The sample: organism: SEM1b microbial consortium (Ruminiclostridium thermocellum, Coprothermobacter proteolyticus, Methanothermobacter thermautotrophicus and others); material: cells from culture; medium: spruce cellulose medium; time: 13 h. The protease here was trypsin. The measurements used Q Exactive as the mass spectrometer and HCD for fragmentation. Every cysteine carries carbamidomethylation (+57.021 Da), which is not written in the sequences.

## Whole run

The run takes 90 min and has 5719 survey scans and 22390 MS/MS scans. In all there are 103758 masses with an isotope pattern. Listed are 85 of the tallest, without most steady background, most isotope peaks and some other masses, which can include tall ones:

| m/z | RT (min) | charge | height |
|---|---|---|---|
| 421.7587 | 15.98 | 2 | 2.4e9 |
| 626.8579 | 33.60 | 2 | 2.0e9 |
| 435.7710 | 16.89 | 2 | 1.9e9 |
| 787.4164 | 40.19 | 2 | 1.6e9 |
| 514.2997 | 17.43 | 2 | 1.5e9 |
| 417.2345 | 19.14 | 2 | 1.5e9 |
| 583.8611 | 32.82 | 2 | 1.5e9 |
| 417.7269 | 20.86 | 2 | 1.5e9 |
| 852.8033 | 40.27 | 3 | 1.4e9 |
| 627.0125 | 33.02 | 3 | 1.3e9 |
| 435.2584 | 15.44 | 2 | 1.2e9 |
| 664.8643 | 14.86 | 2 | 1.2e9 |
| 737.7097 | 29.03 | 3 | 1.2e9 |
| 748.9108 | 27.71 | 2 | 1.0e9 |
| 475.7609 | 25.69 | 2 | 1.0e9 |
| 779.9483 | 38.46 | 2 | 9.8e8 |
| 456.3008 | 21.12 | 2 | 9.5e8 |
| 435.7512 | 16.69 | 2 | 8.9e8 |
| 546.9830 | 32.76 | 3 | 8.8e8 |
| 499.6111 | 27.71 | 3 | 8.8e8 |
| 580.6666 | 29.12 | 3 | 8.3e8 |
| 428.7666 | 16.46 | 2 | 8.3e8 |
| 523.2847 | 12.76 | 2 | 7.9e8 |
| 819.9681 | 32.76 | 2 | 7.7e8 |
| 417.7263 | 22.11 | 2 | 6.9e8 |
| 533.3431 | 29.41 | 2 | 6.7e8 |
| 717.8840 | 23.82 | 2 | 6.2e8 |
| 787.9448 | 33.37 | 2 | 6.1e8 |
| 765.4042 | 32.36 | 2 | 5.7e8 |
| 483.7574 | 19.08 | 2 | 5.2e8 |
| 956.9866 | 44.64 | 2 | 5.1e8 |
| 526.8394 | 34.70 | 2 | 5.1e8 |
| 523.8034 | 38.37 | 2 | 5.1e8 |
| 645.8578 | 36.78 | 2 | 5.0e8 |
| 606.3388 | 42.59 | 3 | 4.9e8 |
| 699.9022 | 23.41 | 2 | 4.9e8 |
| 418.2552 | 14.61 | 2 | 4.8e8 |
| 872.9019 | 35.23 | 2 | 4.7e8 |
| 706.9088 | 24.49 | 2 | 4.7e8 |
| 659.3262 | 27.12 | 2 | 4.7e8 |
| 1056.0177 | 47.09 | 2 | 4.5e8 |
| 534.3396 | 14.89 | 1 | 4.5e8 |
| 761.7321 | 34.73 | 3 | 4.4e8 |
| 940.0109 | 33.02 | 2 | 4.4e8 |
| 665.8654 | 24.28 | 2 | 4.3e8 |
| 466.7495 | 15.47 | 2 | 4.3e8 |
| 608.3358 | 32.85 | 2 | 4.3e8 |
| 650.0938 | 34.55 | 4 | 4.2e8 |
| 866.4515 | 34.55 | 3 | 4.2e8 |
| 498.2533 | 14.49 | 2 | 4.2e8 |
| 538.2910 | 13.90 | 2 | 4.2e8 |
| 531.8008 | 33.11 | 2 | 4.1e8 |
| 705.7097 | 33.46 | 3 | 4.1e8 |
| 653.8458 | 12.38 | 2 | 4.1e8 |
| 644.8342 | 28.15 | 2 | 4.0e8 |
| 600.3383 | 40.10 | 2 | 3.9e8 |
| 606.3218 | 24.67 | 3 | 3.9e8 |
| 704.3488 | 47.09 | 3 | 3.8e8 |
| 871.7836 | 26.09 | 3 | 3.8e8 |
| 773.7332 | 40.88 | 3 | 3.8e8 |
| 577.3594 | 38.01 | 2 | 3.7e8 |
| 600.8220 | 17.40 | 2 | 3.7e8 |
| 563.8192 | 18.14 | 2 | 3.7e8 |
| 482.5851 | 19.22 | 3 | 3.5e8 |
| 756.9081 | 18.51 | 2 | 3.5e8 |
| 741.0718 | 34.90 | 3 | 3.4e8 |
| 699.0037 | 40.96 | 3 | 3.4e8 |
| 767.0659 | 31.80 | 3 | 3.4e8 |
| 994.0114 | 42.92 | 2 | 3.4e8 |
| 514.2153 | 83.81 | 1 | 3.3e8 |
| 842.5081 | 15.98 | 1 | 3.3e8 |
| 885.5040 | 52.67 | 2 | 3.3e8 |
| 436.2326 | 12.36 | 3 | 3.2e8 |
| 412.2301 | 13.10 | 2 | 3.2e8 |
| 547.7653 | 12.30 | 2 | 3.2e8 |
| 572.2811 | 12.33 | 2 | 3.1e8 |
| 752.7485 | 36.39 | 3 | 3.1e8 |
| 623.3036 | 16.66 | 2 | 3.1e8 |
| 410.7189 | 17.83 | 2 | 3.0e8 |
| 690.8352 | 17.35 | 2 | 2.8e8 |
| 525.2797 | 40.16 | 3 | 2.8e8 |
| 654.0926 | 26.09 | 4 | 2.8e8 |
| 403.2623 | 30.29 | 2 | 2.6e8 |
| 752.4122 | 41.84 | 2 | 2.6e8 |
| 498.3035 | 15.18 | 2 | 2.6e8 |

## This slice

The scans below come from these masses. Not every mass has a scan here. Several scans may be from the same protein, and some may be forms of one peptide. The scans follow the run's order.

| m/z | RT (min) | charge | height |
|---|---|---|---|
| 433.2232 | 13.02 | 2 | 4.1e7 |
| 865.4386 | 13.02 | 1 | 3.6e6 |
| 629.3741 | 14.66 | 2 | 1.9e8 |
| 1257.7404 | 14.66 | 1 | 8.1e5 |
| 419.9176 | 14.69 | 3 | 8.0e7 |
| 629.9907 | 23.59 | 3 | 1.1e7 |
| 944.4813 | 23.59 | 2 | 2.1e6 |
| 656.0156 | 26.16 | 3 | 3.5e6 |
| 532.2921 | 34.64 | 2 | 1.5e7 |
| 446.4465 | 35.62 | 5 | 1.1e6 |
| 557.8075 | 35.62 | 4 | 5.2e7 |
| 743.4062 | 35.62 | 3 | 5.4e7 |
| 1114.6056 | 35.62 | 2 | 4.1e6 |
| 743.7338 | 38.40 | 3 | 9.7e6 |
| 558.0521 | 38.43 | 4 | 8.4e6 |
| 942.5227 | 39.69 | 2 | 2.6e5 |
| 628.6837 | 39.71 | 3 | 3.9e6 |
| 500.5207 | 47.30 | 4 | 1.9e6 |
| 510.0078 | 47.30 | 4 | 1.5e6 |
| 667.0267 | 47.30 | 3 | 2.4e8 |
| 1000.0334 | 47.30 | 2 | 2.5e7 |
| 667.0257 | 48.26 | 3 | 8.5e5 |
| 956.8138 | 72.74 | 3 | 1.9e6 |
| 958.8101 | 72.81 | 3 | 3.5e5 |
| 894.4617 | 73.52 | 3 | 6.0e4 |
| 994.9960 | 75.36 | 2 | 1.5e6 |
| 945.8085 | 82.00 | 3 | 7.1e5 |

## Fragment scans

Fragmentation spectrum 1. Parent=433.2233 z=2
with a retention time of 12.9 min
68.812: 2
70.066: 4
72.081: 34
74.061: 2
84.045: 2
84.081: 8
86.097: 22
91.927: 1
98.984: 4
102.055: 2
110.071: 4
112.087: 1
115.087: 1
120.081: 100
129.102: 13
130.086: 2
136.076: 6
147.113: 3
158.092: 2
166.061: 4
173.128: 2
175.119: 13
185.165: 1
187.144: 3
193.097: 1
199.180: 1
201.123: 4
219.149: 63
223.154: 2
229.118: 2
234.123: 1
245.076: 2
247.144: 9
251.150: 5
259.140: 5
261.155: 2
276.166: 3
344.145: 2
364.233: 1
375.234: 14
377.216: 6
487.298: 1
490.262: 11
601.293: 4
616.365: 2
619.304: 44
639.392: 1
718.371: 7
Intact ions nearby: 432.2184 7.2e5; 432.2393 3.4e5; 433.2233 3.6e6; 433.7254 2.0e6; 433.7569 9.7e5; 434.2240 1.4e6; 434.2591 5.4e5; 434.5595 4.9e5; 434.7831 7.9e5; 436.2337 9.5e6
Peptide: FVEDVTR
Conf.: 99%
From: Pyrophosphate--fructose 6-phosphate 1-phosphotransferase (pfp, A3DCA6, Acetivibrio thermocellus)
Fragment matches: 72.081 imm V; 74.061 imm T; 84.045 imm E-H2O; 102.055 imm E; 112.087 imm R-NH3; 120.081 imm F; 158.092 y1-NH3; 173.128 internal VT-CO; 175.119 y1; 201.123 internal VT; 219.149 a2; 229.118 internal VE; 245.076 internal ED; 247.144 b2; 259.140 y2-NH3; 276.166 y2; 344.145 internal VED; 375.234 y3; 490.262 y4; 601.293 y5-H2O; 619.304 y5; 718.371 y6

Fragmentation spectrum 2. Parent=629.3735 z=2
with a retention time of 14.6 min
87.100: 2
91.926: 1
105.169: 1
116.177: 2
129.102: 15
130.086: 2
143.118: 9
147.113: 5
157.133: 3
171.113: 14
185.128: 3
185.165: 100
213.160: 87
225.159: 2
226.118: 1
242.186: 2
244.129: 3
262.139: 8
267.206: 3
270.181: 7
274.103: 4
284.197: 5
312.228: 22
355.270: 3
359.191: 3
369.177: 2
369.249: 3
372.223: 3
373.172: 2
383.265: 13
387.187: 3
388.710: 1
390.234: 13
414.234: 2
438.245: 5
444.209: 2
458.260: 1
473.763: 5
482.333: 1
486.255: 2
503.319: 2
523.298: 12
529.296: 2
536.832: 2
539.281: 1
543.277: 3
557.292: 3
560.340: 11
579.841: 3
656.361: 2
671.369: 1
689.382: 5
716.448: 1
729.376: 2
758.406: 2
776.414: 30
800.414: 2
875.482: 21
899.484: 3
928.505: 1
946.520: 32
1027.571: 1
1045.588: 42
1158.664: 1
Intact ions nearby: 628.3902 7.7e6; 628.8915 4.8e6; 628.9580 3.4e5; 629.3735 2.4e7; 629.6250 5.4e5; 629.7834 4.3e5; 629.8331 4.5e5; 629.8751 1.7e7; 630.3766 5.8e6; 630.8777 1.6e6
Peptide: VIVAVSEGIKDK
Conf.: 99%
From: Pyrophosphate--fructose 6-phosphate 1-phosphotransferase (pfp, A3DCA6, Acetivibrio thermocellus)
Fragment matches: 129.102 y1-H2O; 130.086 y1-NH3; 143.118 internal VA-CO; 147.113 y1; 171.113 internal VA; 185.165 a2; 213.160 b2; 242.186 internal IK; 244.129 y2-H2O; 262.139 y2; 270.181 internal VAV; 274.103 internal SEG; 284.197 internal IVA; 312.228 b3; 355.270 a4; 372.223 y3-H2O; 373.172 internal VSEG; 383.265 b4; 387.187 internal AVSE; 388.710 y7(2+); 390.234 y3; 414.234 internal GIKD; 438.245 y8(2+); 473.763 y9(2+); 482.333 b5; 503.319 y4; 523.298 y10(2+); 560.340 y5; 579.841 y11(2+); 671.369 y6-H2O; 689.382 y6; 758.406 y7-H2O; 776.414 y7; 875.482 y8; 928.505 y9-H2O; 946.520 y9; 1027.571 y10-H2O; 1045.588 y10; 1158.664 y11

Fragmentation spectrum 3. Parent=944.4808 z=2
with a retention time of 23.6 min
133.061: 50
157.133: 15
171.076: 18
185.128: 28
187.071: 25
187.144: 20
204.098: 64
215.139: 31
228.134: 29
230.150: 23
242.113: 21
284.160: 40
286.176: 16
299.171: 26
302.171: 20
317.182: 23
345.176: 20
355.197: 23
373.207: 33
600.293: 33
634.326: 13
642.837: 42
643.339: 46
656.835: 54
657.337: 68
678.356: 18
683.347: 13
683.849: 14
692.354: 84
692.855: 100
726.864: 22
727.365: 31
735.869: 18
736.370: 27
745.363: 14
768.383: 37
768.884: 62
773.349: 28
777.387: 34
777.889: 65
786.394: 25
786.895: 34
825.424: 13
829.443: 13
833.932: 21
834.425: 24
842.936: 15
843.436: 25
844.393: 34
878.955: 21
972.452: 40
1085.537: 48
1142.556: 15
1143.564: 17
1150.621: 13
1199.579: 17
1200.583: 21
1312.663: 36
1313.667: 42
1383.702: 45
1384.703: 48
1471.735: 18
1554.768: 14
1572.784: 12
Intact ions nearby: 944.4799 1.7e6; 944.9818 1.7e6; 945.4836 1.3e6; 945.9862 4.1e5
Peptide: TKDSFGHAQLGGLASTLAN
Conf.: 99%
From: Pyrophosphate--fructose 6-phosphate 1-phosphotransferase (pfp, A3DCA6, Acetivibrio thermocellus)
Fragment matches: 133.061 y1; 157.133 internal LA-CO; 185.128 internal LA; 187.071 y2-NH3; 187.144 internal TL-CO; 204.098 y2; 215.139 internal TL; 228.134 internal LGG; 230.150 b2; 284.160 internal STL-H2O; 286.176 internal TLA; 299.171 y3-H2O; 302.171 internal STL; 317.182 y3; 345.176 b3; 373.207 internal LAST; 600.293 b12(2+); 656.835 b13(2+); 657.337 b13(2+) isotope; 683.347 b14-H2O(2+); 683.849 b14-H2O(2+) isotope; 692.354 b14(2+); 692.855 b14(2+) isotope; 726.864 b15-H2O(2+); 727.365 b15-H2O(2+) isotope; 735.869 b15(2+); 736.370 b15(2+) isotope; 777.387 b16-H2O(2+); 786.394 b16(2+); 786.895 b16(2+) isotope; 833.932 b17-H2O(2+); 834.425 b17-NH3(2+); 842.936 b17(2+); 843.436 b17(2+) isotope; 844.393 b8; 972.452 b9; 1085.537 b10; 1142.556 b11; 1143.564 b11 isotope; 1199.579 b12; 1200.583 b12 isotope; 1312.663 b13; 1313.667 b13 isotope; 1383.702 b14; 1384.703 b14 isotope

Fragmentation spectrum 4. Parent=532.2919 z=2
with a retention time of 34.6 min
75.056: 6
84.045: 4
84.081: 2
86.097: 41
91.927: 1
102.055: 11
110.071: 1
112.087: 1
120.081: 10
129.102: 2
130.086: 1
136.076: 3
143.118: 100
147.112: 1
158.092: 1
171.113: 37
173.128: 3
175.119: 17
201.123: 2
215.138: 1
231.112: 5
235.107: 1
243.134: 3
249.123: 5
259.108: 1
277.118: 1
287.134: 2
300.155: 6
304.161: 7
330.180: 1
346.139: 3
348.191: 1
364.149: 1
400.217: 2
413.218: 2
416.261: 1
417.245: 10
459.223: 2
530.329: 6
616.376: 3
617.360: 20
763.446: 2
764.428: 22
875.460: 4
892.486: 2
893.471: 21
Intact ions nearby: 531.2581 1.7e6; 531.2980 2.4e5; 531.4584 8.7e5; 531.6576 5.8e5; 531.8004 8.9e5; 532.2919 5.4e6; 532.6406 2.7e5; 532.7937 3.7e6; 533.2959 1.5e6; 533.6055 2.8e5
Peptide: GIEFSLLQ(deam)R
Conf.: 99%
From: Pyrophosphate--fructose 6-phosphate 1-phosphotransferase (pfp, A3DCA6, Acetivibrio thermocellus)
Fragment matches: 84.045 imm E-H2O; 86.097 imm L/I; 102.055 imm E; 112.087 imm R-NH3; 120.081 imm F; 143.118 a2; 158.092 y1-NH3; 171.113 b2; 173.128 internal SL-CO; 175.119 y1; 201.123 internal SL; 215.138 internal IE-CO; 235.107 internal FS; 243.134 internal IE; 249.123 internal EF-CO; 259.108 internal EF-H2O; 277.118 internal EF; 287.134 y2-NH3; 300.155 b3; 304.161 y2; 330.180 internal FSL-H2O; 346.139 internal EFS-H2O; 348.191 internal FSL; 364.149 internal EFS; 400.217 y3-NH3; 417.245 y3; 530.329 y4; 617.360 y5; 764.428 y6; 875.460 y7-H2O; 893.471 y7

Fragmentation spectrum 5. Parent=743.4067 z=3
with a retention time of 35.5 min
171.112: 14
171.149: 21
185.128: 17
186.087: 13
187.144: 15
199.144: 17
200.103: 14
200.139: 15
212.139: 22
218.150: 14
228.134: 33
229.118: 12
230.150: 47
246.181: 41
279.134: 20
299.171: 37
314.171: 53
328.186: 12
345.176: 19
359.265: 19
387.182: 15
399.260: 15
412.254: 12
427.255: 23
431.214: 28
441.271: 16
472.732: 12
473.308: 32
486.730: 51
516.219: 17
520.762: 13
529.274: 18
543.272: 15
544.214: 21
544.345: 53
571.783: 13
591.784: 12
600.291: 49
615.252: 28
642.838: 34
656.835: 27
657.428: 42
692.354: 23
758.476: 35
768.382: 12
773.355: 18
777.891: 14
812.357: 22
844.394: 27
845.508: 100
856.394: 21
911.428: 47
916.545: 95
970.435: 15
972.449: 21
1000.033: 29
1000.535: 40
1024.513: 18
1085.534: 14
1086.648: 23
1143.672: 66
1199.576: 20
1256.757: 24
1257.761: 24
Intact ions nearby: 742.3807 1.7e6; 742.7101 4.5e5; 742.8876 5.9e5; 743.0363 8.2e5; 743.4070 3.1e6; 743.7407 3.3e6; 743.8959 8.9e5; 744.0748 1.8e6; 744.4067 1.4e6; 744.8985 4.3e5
Relative to scan 3, the neutral mass is about 340.25 Da heavier. Recurring here: scan 3's b3, b8, b9, b10, b12, b12(2+), b13(2+) and b14(2+). Shifted by that mass: that scan's y1 to 473.308 (y4 here), y2 to 544.345 (y5 here), y3 to 657.428 (y6 here).
Peptide: TKDSFGHAQLGGLASTLANIVK
Conf.: 99%
From: Pyrophosphate--fructose 6-phosphate 1-phosphotransferase (pfp, A3DCA6, Acetivibrio thermocellus)
Fragment matches: 171.112 internal LG; 185.128 internal LA; 186.087 internal AN; 200.103 internal AQ; 200.139 internal NI-CO; 212.139 b2-H2O; 228.134 internal NI; 230.150 b2; 246.181 y2; 299.171 internal QLG; 345.176 b3; 359.265 y3; 387.182 b7(2+); 412.254 internal LANI; 473.308 y4; 486.730 b9(2+); 543.272 b10(2+); 544.345 y5; 571.783 b11(2+); 591.784 b12-NH3(2+); 600.291 b12(2+); 656.835 b13(2+); 657.428 y6; 692.354 b14(2+); 758.476 y7; 773.355 b7; 844.394 b8; 845.508 y8; 916.545 y9; 972.449 b9; 1000.033 y20(2+); 1000.535 y20(2+) isotope; 1085.534 b10; 1086.648 y11; 1143.672 y12; 1199.576 b12; 1256.757 y13; 1257.761 y13 isotope

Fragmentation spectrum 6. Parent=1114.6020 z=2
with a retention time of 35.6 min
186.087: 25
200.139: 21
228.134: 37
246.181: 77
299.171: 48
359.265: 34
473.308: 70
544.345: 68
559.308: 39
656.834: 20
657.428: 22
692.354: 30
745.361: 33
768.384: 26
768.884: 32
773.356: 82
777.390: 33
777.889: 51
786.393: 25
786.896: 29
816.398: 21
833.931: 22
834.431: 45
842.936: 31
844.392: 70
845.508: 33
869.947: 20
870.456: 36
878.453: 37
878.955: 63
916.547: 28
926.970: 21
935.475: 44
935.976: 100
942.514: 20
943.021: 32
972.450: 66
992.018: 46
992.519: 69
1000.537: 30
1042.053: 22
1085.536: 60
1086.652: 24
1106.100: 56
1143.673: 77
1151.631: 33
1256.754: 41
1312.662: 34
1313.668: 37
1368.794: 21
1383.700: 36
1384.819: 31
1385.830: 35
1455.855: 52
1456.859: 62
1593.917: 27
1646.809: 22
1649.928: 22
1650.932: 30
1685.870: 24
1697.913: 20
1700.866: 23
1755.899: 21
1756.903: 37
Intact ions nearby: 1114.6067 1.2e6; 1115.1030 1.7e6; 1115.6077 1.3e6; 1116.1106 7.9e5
Same neutral mass as scan 5, at another charge and at about the same time. Recurring here: scan 5's y4, y5, y6, y8, y9, y11, y12 and y13.
Peptide: TKDSFGHAQLGGLASTLANIVK
Conf.: 99%
From: Pyrophosphate--fructose 6-phosphate 1-phosphotransferase (pfp, A3DCA6, Acetivibrio thermocellus)
Fragment matches: 186.087 internal AN; 200.139 internal NI-CO; 228.134 internal NI; 246.181 y2; 299.171 internal QLG; 359.265 y3; 473.308 y4; 544.345 y5; 656.834 b13(2+); 657.428 y6; 692.354 b14(2+); 745.361 a7; 773.356 b7; 777.390 b16-H2O(2+); 777.889 b16-H2O(2+) isotope; 786.393 b16(2+); 786.896 b16(2+) isotope; 816.398 a8; 833.931 b17-H2O(2+); 842.936 b17(2+); 844.392 b8; 845.508 y8; 869.947 b18-NH3(2+); 870.456 b18-NH3(2+) isotope; 878.453 b18(2+); 878.955 b18(2+) isotope; 916.547 y9; 926.970 b19-NH3(2+); 935.475 b19(2+); 942.514 y19(2+); 943.021 y19(2+) isotope; 972.450 b9; 992.018 b20(2+); 992.519 b20(2+) isotope; 1085.536 b10; 1086.652 y11; 1106.100 prec-NH3(2+); 1143.673 y12; 1256.754 y13; 1312.662 b13; 1313.668 b13 isotope; 1383.700 b14; 1384.819 y14; 1385.830 y14 isotope; 1455.855 y15; 1456.859 y15 isotope; 1649.928 y17; 1650.932 y17 isotope; 1755.899 b18; 1756.903 b18 isotope

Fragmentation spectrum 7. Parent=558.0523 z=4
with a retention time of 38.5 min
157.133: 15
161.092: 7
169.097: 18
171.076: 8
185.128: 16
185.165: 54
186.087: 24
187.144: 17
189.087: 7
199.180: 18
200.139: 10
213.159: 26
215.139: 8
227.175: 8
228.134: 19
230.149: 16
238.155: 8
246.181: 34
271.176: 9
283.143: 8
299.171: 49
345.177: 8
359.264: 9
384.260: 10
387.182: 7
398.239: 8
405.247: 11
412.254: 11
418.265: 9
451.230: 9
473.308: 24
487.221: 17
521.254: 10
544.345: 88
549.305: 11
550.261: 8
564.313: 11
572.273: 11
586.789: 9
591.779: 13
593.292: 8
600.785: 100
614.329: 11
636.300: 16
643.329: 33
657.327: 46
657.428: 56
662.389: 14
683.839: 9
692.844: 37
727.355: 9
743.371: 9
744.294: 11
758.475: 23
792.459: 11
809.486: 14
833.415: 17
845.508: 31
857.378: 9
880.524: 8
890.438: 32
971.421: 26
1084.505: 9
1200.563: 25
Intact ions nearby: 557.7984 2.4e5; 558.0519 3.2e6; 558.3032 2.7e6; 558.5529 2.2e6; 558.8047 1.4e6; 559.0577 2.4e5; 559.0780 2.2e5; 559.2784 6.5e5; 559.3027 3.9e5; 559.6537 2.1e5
Relative to scan 5, this peptide measures about 0.98 Da heavier. Recurring here: that scan's b7(2+), y2, y3, y4, y5, y6, y7 and y8. Shifted by that mass, divided by the ion's charge: scan 5's b9(2+) to 487.221, b11(2+) to 572.273, b12 to 1200.563, b12(2+) to 600.785, b13(2+) to 657.327.
Peptide: TKDSFGHAQ(deam)LGGLASTLANIVK
Conf.: 95%
From: Pyrophosphate--fructose 6-phosphate 1-phosphotransferase (pfp, A3DCA6, Acetivibrio thermocellus)
Fragment matches: 157.133 internal LA-CO; 161.092 internal ST-CO; 171.076 internal ST-H2O; 185.128 internal LA; 185.165 internal IV-CO; 186.087 internal AN; 187.144 internal TL-CO; 189.087 internal ST; 200.139 internal NI-CO; 213.159 internal IV; 215.139 internal TL; 228.134 internal NI; 230.149 b2; 246.181 y2; 299.171 internal LAN; 345.177 b3; 359.264 y3; 387.182 b7(2+); 398.239 internal ANIV; 412.254 internal LANI; 451.230 internal HAQ(deam)L; 473.308 y4; 487.221 b9(2+); 544.345 y5; 572.273 b11(2+); 591.779 b12-H2O(2+); 600.785 b12(2+); 636.300 b6; 657.327 b13(2+); 657.428 y6; 683.839 b14-H2O(2+); 692.844 b14(2+); 727.355 b15-H2O(2+); 758.475 y7; 845.508 y8; 1200.563 b12

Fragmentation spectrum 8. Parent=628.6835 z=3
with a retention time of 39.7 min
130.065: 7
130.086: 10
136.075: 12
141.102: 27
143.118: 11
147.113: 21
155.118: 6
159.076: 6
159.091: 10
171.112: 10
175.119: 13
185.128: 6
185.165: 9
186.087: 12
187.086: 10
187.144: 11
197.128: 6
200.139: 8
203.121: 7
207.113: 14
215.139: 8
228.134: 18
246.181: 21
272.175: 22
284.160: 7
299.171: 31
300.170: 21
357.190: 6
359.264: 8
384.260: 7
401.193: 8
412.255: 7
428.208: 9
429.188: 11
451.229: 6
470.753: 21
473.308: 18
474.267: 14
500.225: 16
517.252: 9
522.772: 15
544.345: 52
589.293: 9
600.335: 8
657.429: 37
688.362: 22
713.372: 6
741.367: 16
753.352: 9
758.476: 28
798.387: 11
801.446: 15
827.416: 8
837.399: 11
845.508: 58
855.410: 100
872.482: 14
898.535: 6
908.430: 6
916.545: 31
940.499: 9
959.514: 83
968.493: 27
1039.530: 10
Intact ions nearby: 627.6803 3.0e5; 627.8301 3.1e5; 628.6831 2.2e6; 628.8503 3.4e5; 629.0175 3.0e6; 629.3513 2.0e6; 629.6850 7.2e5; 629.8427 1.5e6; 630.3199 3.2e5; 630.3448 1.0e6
Compared with scan 6, the neutral mass is about 344.16 Da lighter. Recurring here: scan 6's y2, y3, y4, y5, y6, y8 and y9. Moved by the same mass: scan 6's b7 to 429.188 (b4 here), b8 to 500.225 (b5 here), b10 to 741.367 (b7 here), b13 to 968.493 (b10 here), b14 to 1039.530 (b11 here).
Peptide: SFGHAQLGGLASTLANIVK
Conf.: 99%
From: Pyrophosphate--fructose 6-phosphate 1-phosphotransferase (pfp, A3DCA6, Acetivibrio thermocellus)
Fragment matches: 130.086 y1-NH3; 143.118 internal LG-CO; 147.113 y1; 159.076 internal AS; 171.112 internal LG; 185.128 internal LA; 186.087 internal AN; 187.144 internal TL-CO; 197.128 internal TL-H2O; 200.139 internal NI-CO; 207.113 a2; 215.139 internal TL; 228.134 internal NI; 246.181 y2; 299.171 internal QLG; 359.264 y3; 401.193 a4; 412.255 internal LANI; 428.208 b9(2+); 429.188 b4; 473.308 y4; 500.225 b5; 544.345 y5; 657.429 y6; 713.372 a7; 741.367 b7; 758.476 y7; 798.387 b8; 827.416 a9; 837.399 b9-H2O; 845.508 y8; 855.410 b9; 898.535 y9-H2O; 916.545 y9; 940.499 a10; 968.493 b10; 1039.530 b11

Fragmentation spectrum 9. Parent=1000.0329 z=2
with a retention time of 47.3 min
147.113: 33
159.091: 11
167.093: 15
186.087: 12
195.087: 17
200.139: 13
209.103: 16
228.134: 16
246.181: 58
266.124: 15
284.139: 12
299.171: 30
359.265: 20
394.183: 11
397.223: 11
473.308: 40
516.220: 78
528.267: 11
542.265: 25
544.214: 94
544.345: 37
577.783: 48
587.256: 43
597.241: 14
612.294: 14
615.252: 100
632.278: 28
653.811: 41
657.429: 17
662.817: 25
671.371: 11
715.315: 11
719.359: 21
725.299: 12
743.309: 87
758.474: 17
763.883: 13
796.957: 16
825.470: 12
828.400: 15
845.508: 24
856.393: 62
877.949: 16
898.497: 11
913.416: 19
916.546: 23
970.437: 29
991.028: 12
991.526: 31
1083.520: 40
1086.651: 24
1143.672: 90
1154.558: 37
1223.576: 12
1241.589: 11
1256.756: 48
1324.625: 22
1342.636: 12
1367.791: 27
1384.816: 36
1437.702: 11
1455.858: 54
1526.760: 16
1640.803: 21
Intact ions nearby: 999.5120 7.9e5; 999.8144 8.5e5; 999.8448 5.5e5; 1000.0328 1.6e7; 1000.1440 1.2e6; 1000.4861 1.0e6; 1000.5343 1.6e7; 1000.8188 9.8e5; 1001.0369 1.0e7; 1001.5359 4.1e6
Compared with scan 8, this peptide measures about 115.02 Da heavier. Shared peaks include that scan's y2, y3, y4, y5, y6, y7, y8 and y9. Shifted by that mass: scan 8's b4 to 544.214 (b5 here), b5 to 615.252 (b6 here), b7 to 856.393 (b8 here), b8 to 913.416 (b9 here), b9 to 970.437 (b10 here).
Peptide: DSFGHAQLGGLASTLANIVK
Conf.: 99%
From: Pyrophosphate--fructose 6-phosphate 1-phosphotransferase (pfp, A3DCA6, Acetivibrio thermocellus)
Fragment matches: 147.113 y1; 167.093 internal GH-CO; 186.087 internal AN; 195.087 internal GH; 200.139 internal NI-CO; 209.103 internal HA; 228.134 internal NI; 246.181 y2; 266.124 internal GHA; 299.171 internal QLG; 359.265 y3; 394.183 internal GHAQ; 473.308 y4; 516.220 a5; 542.265 b11(2+); 544.214 b5; 544.345 y5; 577.783 b12(2+); 587.256 a6; 597.241 b6-H2O; 612.294 b13-H2O(2+); 615.252 b6; 657.429 y6; 662.817 b14-H2O(2+); 715.315 a7; 719.359 b15-H2O(2+); 725.299 b7-H2O; 743.309 b7; 758.474 y7; 763.883 b16(2+); 796.957 y16(2+); 825.470 y17(2+); 828.400 a8; 845.508 y8; 856.393 b8; 913.416 b9; 916.546 y9; 970.437 b10; 991.028 prec-H2O(2+); 991.526 prec-NH3(2+); 1083.520 b11; 1086.651 y11; 1143.672 y12; 1154.558 b12; 1223.576 b13-H2O; 1241.589 b13; 1256.756 y13; 1324.625 b14-H2O; 1342.636 b14; 1367.791 y14-NH3; 1384.816 y14; 1437.702 b15-H2O; 1455.858 y15; 1526.760 b16; 1640.803 b17

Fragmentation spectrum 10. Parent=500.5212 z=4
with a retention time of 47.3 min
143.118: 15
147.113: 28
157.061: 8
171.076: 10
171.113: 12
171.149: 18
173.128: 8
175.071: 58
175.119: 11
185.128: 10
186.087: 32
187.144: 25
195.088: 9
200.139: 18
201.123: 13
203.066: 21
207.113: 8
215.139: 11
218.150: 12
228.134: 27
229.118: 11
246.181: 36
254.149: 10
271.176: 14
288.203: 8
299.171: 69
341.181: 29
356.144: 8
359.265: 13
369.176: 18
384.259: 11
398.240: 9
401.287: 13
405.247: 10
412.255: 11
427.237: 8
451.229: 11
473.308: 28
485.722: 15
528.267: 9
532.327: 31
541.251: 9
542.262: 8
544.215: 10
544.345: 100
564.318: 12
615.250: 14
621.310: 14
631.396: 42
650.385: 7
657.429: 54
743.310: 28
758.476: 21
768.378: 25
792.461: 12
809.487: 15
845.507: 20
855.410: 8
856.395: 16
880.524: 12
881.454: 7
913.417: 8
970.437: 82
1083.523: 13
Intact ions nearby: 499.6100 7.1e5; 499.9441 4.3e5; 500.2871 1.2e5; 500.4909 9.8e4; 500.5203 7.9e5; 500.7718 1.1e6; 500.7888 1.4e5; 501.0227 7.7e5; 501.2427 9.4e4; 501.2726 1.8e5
The same neutral mass as scan 9, in a different charge state and at about the same time. The peaks in common include that scan's y1, y2, y3, y4, y5, y6, y7 and y8.
Peptide: DSFGHAQLGGLASTLANIVK
Conf.: 99%
From: Pyrophosphate--fructose 6-phosphate 1-phosphotransferase (pfp, A3DCA6, Acetivibrio thermocellus)
Fragment matches: 143.118 internal LG-CO; 147.113 y1; 171.113 internal LG; 175.071 a2; 185.128 internal LA; 186.087 internal AN; 187.144 internal TL-CO; 195.088 internal GH; 200.139 internal NI-CO; 203.066 b2; 215.139 internal TL; 228.134 internal NI; 246.181 y2; 299.171 internal QLG; 359.265 y3; 398.240 internal ANIV; 412.255 internal LANI; 473.308 y4; 485.722 b10(2+); 542.262 b11(2+); 544.215 b5; 544.345 y5; 615.250 b6; 657.429 y6; 743.310 b7; 758.476 y7; 845.507 y8; 856.395 b8; 913.417 b9; 970.437 b10; 1083.523 b11

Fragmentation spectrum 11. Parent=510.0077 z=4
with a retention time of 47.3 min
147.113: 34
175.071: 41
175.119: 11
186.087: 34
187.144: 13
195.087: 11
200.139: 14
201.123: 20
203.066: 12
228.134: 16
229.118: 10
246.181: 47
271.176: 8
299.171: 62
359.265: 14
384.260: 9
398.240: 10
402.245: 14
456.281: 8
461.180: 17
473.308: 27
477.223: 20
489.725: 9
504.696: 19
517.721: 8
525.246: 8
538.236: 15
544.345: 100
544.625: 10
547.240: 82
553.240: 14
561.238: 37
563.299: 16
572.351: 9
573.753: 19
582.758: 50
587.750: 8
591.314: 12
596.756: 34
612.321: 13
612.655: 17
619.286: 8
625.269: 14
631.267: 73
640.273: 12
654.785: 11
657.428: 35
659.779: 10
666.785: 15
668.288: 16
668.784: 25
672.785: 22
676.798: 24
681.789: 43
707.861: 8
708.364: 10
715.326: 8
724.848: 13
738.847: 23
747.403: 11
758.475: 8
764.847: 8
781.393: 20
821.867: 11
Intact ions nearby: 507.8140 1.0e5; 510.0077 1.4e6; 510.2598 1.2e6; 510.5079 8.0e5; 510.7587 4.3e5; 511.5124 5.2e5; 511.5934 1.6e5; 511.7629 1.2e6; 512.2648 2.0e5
Peptide: no confident match

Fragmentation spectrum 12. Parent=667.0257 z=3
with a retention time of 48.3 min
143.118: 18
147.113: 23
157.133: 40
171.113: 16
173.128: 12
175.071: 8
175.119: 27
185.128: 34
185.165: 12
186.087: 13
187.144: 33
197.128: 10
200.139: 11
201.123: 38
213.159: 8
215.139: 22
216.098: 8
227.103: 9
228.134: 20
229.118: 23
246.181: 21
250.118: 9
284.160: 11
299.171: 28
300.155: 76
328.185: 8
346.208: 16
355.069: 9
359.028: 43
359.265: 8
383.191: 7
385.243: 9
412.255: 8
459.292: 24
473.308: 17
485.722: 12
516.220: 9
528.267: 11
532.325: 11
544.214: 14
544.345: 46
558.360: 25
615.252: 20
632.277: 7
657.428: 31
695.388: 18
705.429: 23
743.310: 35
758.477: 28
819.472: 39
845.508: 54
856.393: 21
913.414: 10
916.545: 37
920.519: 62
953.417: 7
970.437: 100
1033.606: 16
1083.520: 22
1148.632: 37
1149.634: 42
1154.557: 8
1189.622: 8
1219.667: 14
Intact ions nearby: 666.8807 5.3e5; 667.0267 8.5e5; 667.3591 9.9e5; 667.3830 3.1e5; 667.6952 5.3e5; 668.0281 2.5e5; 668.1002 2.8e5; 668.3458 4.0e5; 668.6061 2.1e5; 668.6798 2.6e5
Same neutral mass as scan 10, at another charge. The peaks in common include scan 10's y1, y2, y3, y4, y5, y6, y7 and y8.
Peptide: DSFGHAQLGGLASTLANIVK
Conf.: 99%
From: Pyrophosphate--fructose 6-phosphate 1-phosphotransferase (pfp, A3DCA6, Acetivibrio thermocellus)
Fragment matches: 147.113 y1; 175.071 a2; 228.134 internal LGG; 246.181 y2; 299.171 internal QLG; 359.265 y3; 412.255 internal LANI; 473.308 y4; 485.722 b10(2+); 516.220 a5; 544.214 b5; 544.345 y5; 615.252 b6; 657.428 y6; 743.310 b7; 758.477 y7; 845.508 y8; 856.393 b8; 913.414 b9; 916.545 y9; 953.417 b10-NH3; 970.437 b10; 1083.520 b11; 1154.557 b12

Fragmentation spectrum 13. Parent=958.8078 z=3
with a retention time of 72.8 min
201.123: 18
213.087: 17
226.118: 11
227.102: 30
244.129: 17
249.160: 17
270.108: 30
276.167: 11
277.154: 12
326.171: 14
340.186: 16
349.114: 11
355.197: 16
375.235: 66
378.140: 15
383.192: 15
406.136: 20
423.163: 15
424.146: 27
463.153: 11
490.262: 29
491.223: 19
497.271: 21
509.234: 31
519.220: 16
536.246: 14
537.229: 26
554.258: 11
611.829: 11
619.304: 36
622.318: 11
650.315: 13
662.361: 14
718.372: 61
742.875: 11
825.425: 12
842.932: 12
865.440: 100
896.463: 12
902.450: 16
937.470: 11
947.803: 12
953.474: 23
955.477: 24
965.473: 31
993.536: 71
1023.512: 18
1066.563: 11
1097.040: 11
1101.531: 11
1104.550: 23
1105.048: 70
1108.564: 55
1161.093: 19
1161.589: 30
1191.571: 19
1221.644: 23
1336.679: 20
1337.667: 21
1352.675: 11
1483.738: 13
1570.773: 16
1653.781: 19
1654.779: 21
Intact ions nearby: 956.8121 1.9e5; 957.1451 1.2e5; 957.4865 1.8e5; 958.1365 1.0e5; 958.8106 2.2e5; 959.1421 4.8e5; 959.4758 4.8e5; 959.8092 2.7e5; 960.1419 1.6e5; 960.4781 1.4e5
Peptide: unassigned

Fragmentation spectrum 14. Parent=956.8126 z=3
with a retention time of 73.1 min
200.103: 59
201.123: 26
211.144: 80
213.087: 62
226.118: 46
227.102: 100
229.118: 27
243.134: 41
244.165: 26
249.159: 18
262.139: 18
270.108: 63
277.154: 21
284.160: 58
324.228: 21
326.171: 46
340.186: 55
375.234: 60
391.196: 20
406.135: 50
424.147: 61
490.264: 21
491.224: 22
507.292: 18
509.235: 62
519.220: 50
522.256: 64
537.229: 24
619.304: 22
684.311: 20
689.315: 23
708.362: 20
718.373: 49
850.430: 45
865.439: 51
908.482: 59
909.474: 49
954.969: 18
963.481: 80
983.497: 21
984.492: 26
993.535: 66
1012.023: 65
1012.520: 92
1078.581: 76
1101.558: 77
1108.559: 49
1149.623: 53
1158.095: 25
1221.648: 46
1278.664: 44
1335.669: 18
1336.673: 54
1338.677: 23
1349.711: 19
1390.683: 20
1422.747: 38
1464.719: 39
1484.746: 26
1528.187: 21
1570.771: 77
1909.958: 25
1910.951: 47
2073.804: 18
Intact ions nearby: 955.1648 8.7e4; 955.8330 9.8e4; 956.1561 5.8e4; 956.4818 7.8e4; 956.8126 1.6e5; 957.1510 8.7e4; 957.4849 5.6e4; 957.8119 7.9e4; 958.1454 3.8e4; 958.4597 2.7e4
Relative to scan 1, the neutral mass is about 2002.98 Da heavier. Recurring here: that scan's y3, y4, y5 and y6.
Peptide: GNGPDLIYLP(ox)ELSFDIDKFVEDVTR
Conf.: 60%
From: Pyrophosphate--fructose 6-phosphate 1-phosphotransferase (pfp, A3DCA6, Acetivibrio thermocellus), if the peptide is right
Fragment matches: 270.108 internal GPD; 326.171 internal PDL; 375.234 y3; 391.196 internal DKF; 424.147 b5-NH3; 490.264 y4; 537.229 b6-NH3; 619.304 y5; 718.373 y6; 865.439 y7; 954.969 y16-NH3(2+); 963.481 y16(2+); 993.535 y8; 1101.558 y18(2+); 1108.559 y9; 1158.095 y19(2+); 1221.648 y10; 1336.673 y11; 1570.771 y13

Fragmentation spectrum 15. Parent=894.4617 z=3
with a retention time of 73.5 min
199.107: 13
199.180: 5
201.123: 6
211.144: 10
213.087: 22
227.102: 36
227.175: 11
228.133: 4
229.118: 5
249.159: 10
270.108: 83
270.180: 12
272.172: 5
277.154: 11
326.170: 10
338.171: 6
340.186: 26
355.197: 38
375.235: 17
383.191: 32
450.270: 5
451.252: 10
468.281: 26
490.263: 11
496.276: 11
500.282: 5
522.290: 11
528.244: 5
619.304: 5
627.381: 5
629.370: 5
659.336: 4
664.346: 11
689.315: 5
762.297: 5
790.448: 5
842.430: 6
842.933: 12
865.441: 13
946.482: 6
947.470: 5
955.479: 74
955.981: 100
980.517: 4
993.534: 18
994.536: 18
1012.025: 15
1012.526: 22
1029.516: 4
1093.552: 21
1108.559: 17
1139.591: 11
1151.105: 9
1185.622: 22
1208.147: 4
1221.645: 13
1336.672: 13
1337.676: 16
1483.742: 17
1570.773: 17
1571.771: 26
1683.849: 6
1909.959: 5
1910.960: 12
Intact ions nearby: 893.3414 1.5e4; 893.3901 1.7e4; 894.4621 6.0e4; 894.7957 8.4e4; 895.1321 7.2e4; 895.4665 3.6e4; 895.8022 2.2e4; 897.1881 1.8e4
Against scan 1, the neutral mass is about 1815.93 Da heavier. The peaks in common include that scan's y3, y4 and y5.
Peptide: GPDLIYLPELSFDIDKFVEDVTR
Conf.: 99%
From: Pyrophosphate--fructose 6-phosphate 1-phosphotransferase (pfp, A3DCA6, Acetivibrio thermocellus)
Fragment matches: 199.107 internal PE-CO; 199.180 internal LI-CO; 201.123 internal LS; 211.144 internal LP; 213.087 internal PD; 227.102 internal PE; 227.175 internal LI; 229.118 internal DL; 249.159 internal IY-CO; 270.108 b3; 277.154 internal IY; 326.170 internal PDL; 340.186 internal LPE; 355.197 a4; 375.235 y3; 383.191 b4; 468.281 a5; 490.263 y4; 496.276 b5; 619.304 y5; 659.336 b6; 689.315 internal PELSFD; 842.430 y14(2+); 842.933 y14(2+) isotope; 865.441 y7; 946.482 y16-H2O(2+); 955.479 y16(2+); 955.981 y16(2+) isotope; 993.534 y8; 994.536 y8 isotope; 1012.025 y17(2+); 1012.526 y17(2+) isotope; 1093.552 y18(2+); 1108.559 y9; 1221.645 y10; 1336.672 y11; 1337.676 y11 isotope; 1483.742 y12; 1570.773 y13; 1571.771 y13 isotope; 1683.849 y14; 1909.959 y16

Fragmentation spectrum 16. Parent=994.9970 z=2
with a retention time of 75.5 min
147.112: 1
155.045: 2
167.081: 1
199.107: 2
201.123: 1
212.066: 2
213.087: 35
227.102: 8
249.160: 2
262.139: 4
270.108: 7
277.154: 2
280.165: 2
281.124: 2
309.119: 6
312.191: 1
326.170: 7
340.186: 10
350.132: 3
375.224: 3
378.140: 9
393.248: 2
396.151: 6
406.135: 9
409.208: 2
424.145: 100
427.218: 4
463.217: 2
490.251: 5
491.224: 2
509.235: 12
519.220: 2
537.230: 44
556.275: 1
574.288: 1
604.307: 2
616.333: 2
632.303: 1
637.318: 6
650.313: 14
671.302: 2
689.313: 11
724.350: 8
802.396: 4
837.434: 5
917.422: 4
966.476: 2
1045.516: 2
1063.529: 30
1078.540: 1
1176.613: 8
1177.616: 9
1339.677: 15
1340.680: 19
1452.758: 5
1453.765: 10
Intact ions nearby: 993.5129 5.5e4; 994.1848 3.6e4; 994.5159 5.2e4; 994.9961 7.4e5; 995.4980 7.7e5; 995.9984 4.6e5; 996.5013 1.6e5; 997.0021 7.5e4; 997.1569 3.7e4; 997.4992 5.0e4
Peptide: GN(-nh3)GPDLIYLPELSFDIDK
Conf.: 70%
From: Pyrophosphate--fructose 6-phosphate 1-phosphotransferase (pfp, A3DCA6, Acetivibrio thermocellus), if the peptide is right
Fragment matches: 147.112 y1; 155.045 b2; 199.107 internal PE-CO; 201.123 internal LS; 212.066 b3; 213.087 internal PD; 227.102 internal PE; 249.160 internal IY-CO; 262.139 y2; 270.108 internal GPD; 277.154 internal IY; 281.124 a4; 309.119 b4; 326.170 internal PDL; 340.186 internal LPE; 350.132 internal SFD; 375.224 y3; 396.151 a5; 406.135 b5-H2O; 424.145 b5; 427.218 internal PELS; 463.217 internal LSFD; 490.251 y4; 509.235 a6; 519.220 b6-H2O; 537.230 b6; 574.288 internal PELSF; 632.303 b7-H2O; 637.318 y5; 650.313 b7; 689.313 internal PELSFD; 724.350 y6; 837.434 y7; 966.476 y8; 1045.516 y9-H2O; 1063.529 y9; 1176.613 y10; 1177.616 y10 isotope; 1339.677 y11; 1340.680 y11 isotope; 1452.758 y12

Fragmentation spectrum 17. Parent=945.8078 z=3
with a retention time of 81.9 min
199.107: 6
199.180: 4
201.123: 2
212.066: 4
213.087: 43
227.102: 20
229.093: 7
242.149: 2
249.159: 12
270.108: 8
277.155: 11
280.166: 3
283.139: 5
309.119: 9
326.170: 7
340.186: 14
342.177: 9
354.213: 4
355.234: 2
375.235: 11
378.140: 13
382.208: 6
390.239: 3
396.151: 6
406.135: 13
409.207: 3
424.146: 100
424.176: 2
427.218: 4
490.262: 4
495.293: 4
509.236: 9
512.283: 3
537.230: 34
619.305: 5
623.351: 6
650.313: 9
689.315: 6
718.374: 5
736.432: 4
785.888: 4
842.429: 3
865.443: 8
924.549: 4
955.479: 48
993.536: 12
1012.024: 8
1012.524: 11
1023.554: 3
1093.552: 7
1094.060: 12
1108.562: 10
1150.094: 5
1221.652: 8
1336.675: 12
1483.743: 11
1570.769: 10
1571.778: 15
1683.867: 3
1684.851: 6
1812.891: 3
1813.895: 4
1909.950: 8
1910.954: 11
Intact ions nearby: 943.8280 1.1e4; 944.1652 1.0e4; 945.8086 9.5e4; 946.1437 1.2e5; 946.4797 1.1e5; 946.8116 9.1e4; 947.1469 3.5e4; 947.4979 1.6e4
Against scan 15, the neutral mass is about 154.04 Da heavier. The peaks in common include that scan's y12, y13, y14, y14(2+), y16, y16(2+), y17(2+) and y18(2+). Shifted by that mass: scan 15's b3 to 424.146 (b5 here), b4 to 537.230 (b6 here), b5 to 650.313 (b7 here).
Peptide: GN(-nh3)GPDLIYLPELSFDIDKFVEDVTR
Conf.: 60%
From: Pyrophosphate--fructose 6-phosphate 1-phosphotransferase (pfp, A3DCA6, Acetivibrio thermocellus), if the peptide is right
Fragment matches: 199.107 internal PE-CO; 201.123 internal LS; 212.066 b3; 213.087 internal PD; 227.102 internal PE; 249.159 internal IY-CO; 270.108 internal GPD; 277.155 internal IY; 309.119 b4; 326.170 internal PDL; 340.186 internal LPE; 375.235 y3; 390.239 internal LIY; 396.151 a5; 406.135 b5-H2O; 424.146 b5; 427.218 internal PELS; 490.262 y4; 509.236 a6; 537.230 b6; 619.305 y5; 650.313 b7; 689.315 internal PELSFD; 718.374 y6; 785.888 y13(2+); 842.429 y14(2+); 865.443 y7; 955.479 y16(2+); 993.536 y8; 1012.024 y17(2+); 1012.524 y17(2+) isotope; 1093.552 y18(2+); 1094.060 y18(2+) isotope; 1108.562 y9; 1150.094 y19(2+); 1221.652 y10; 1336.675 y11; 1483.743 y12; 1570.769 y13; 1571.778 y13 isotope; 1683.867 y14; 1812.891 y15; 1813.895 y15 isotope; 1909.950 y16; 1910.954 y16 isotope

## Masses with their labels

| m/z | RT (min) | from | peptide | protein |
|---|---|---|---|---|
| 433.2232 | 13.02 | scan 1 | FVEDVTR | pfp |
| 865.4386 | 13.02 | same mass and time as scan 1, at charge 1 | FVEDVTR | pfp |
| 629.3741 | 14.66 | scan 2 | VIVAVSEGIKDK | pfp |
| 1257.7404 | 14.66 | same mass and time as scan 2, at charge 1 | VIVAVSEGIKDK | pfp |
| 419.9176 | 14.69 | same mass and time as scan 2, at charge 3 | VIVAVSEGIKDK | pfp |
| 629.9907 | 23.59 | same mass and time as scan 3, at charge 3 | TKDSFGHAQLGGLASTLAN | pfp |
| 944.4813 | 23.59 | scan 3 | TKDSFGHAQLGGLASTLAN | pfp |
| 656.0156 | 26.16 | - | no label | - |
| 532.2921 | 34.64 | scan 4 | GIEFSLLQ(deam)R | pfp |
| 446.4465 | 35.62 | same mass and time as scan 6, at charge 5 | TKDSFGHAQLGGLASTLANIVK | pfp |
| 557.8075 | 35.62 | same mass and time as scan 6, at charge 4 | TKDSFGHAQLGGLASTLANIVK | pfp |
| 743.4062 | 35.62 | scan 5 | TKDSFGHAQLGGLASTLANIVK | pfp |
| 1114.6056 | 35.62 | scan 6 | TKDSFGHAQLGGLASTLANIVK | pfp |
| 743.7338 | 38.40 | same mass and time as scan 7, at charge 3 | TKDSFGHAQ(deam)LGGLASTLANIVK | pfp |
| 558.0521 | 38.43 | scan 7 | TKDSFGHAQ(deam)LGGLASTLANIVK | pfp |
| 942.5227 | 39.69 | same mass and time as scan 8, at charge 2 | SFGHAQLGGLASTLANIVK | pfp |
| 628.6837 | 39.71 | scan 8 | SFGHAQLGGLASTLANIVK | pfp |
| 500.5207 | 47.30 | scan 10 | DSFGHAQLGGLASTLANIVK | pfp |
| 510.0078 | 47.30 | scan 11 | no label | - |
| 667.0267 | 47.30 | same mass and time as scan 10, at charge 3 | DSFGHAQLGGLASTLANIVK | pfp |
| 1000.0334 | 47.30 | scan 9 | DSFGHAQLGGLASTLANIVK | pfp |
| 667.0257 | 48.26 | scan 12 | DSFGHAQLGGLASTLANIVK | pfp |
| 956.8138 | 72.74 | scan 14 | GNGPDLIYLP(ox)ELSFDIDKFVEDVTR (uncertain) | pfp, if the peptide is right |
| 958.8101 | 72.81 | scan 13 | no label | - |
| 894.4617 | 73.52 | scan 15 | GPDLIYLPELSFDIDKFVEDVTR | pfp |
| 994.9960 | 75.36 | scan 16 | GN(-nh3)GPDLIYLPELSFDIDK (uncertain) | pfp, if the peptide is right |
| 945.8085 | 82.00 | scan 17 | GN(-nh3)GPDLIYLPELSFDIDKFVEDVTR (uncertain) | pfp, if the peptide is right |

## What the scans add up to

- Scans 1, 2, 3, 4, 5, 6, 7, 8, 9, 10, 12 and 15: 8 peptides of Pyrophosphate--fructose 6-phosphate 1-phosphotransferase (pfp, A3DCA6, Acetivibrio thermocellus). These scans cover residues 209-231, 239-250, 265-286 and 295-303 of its 415 residues. Scans 14, 16 and 17 may belong here too.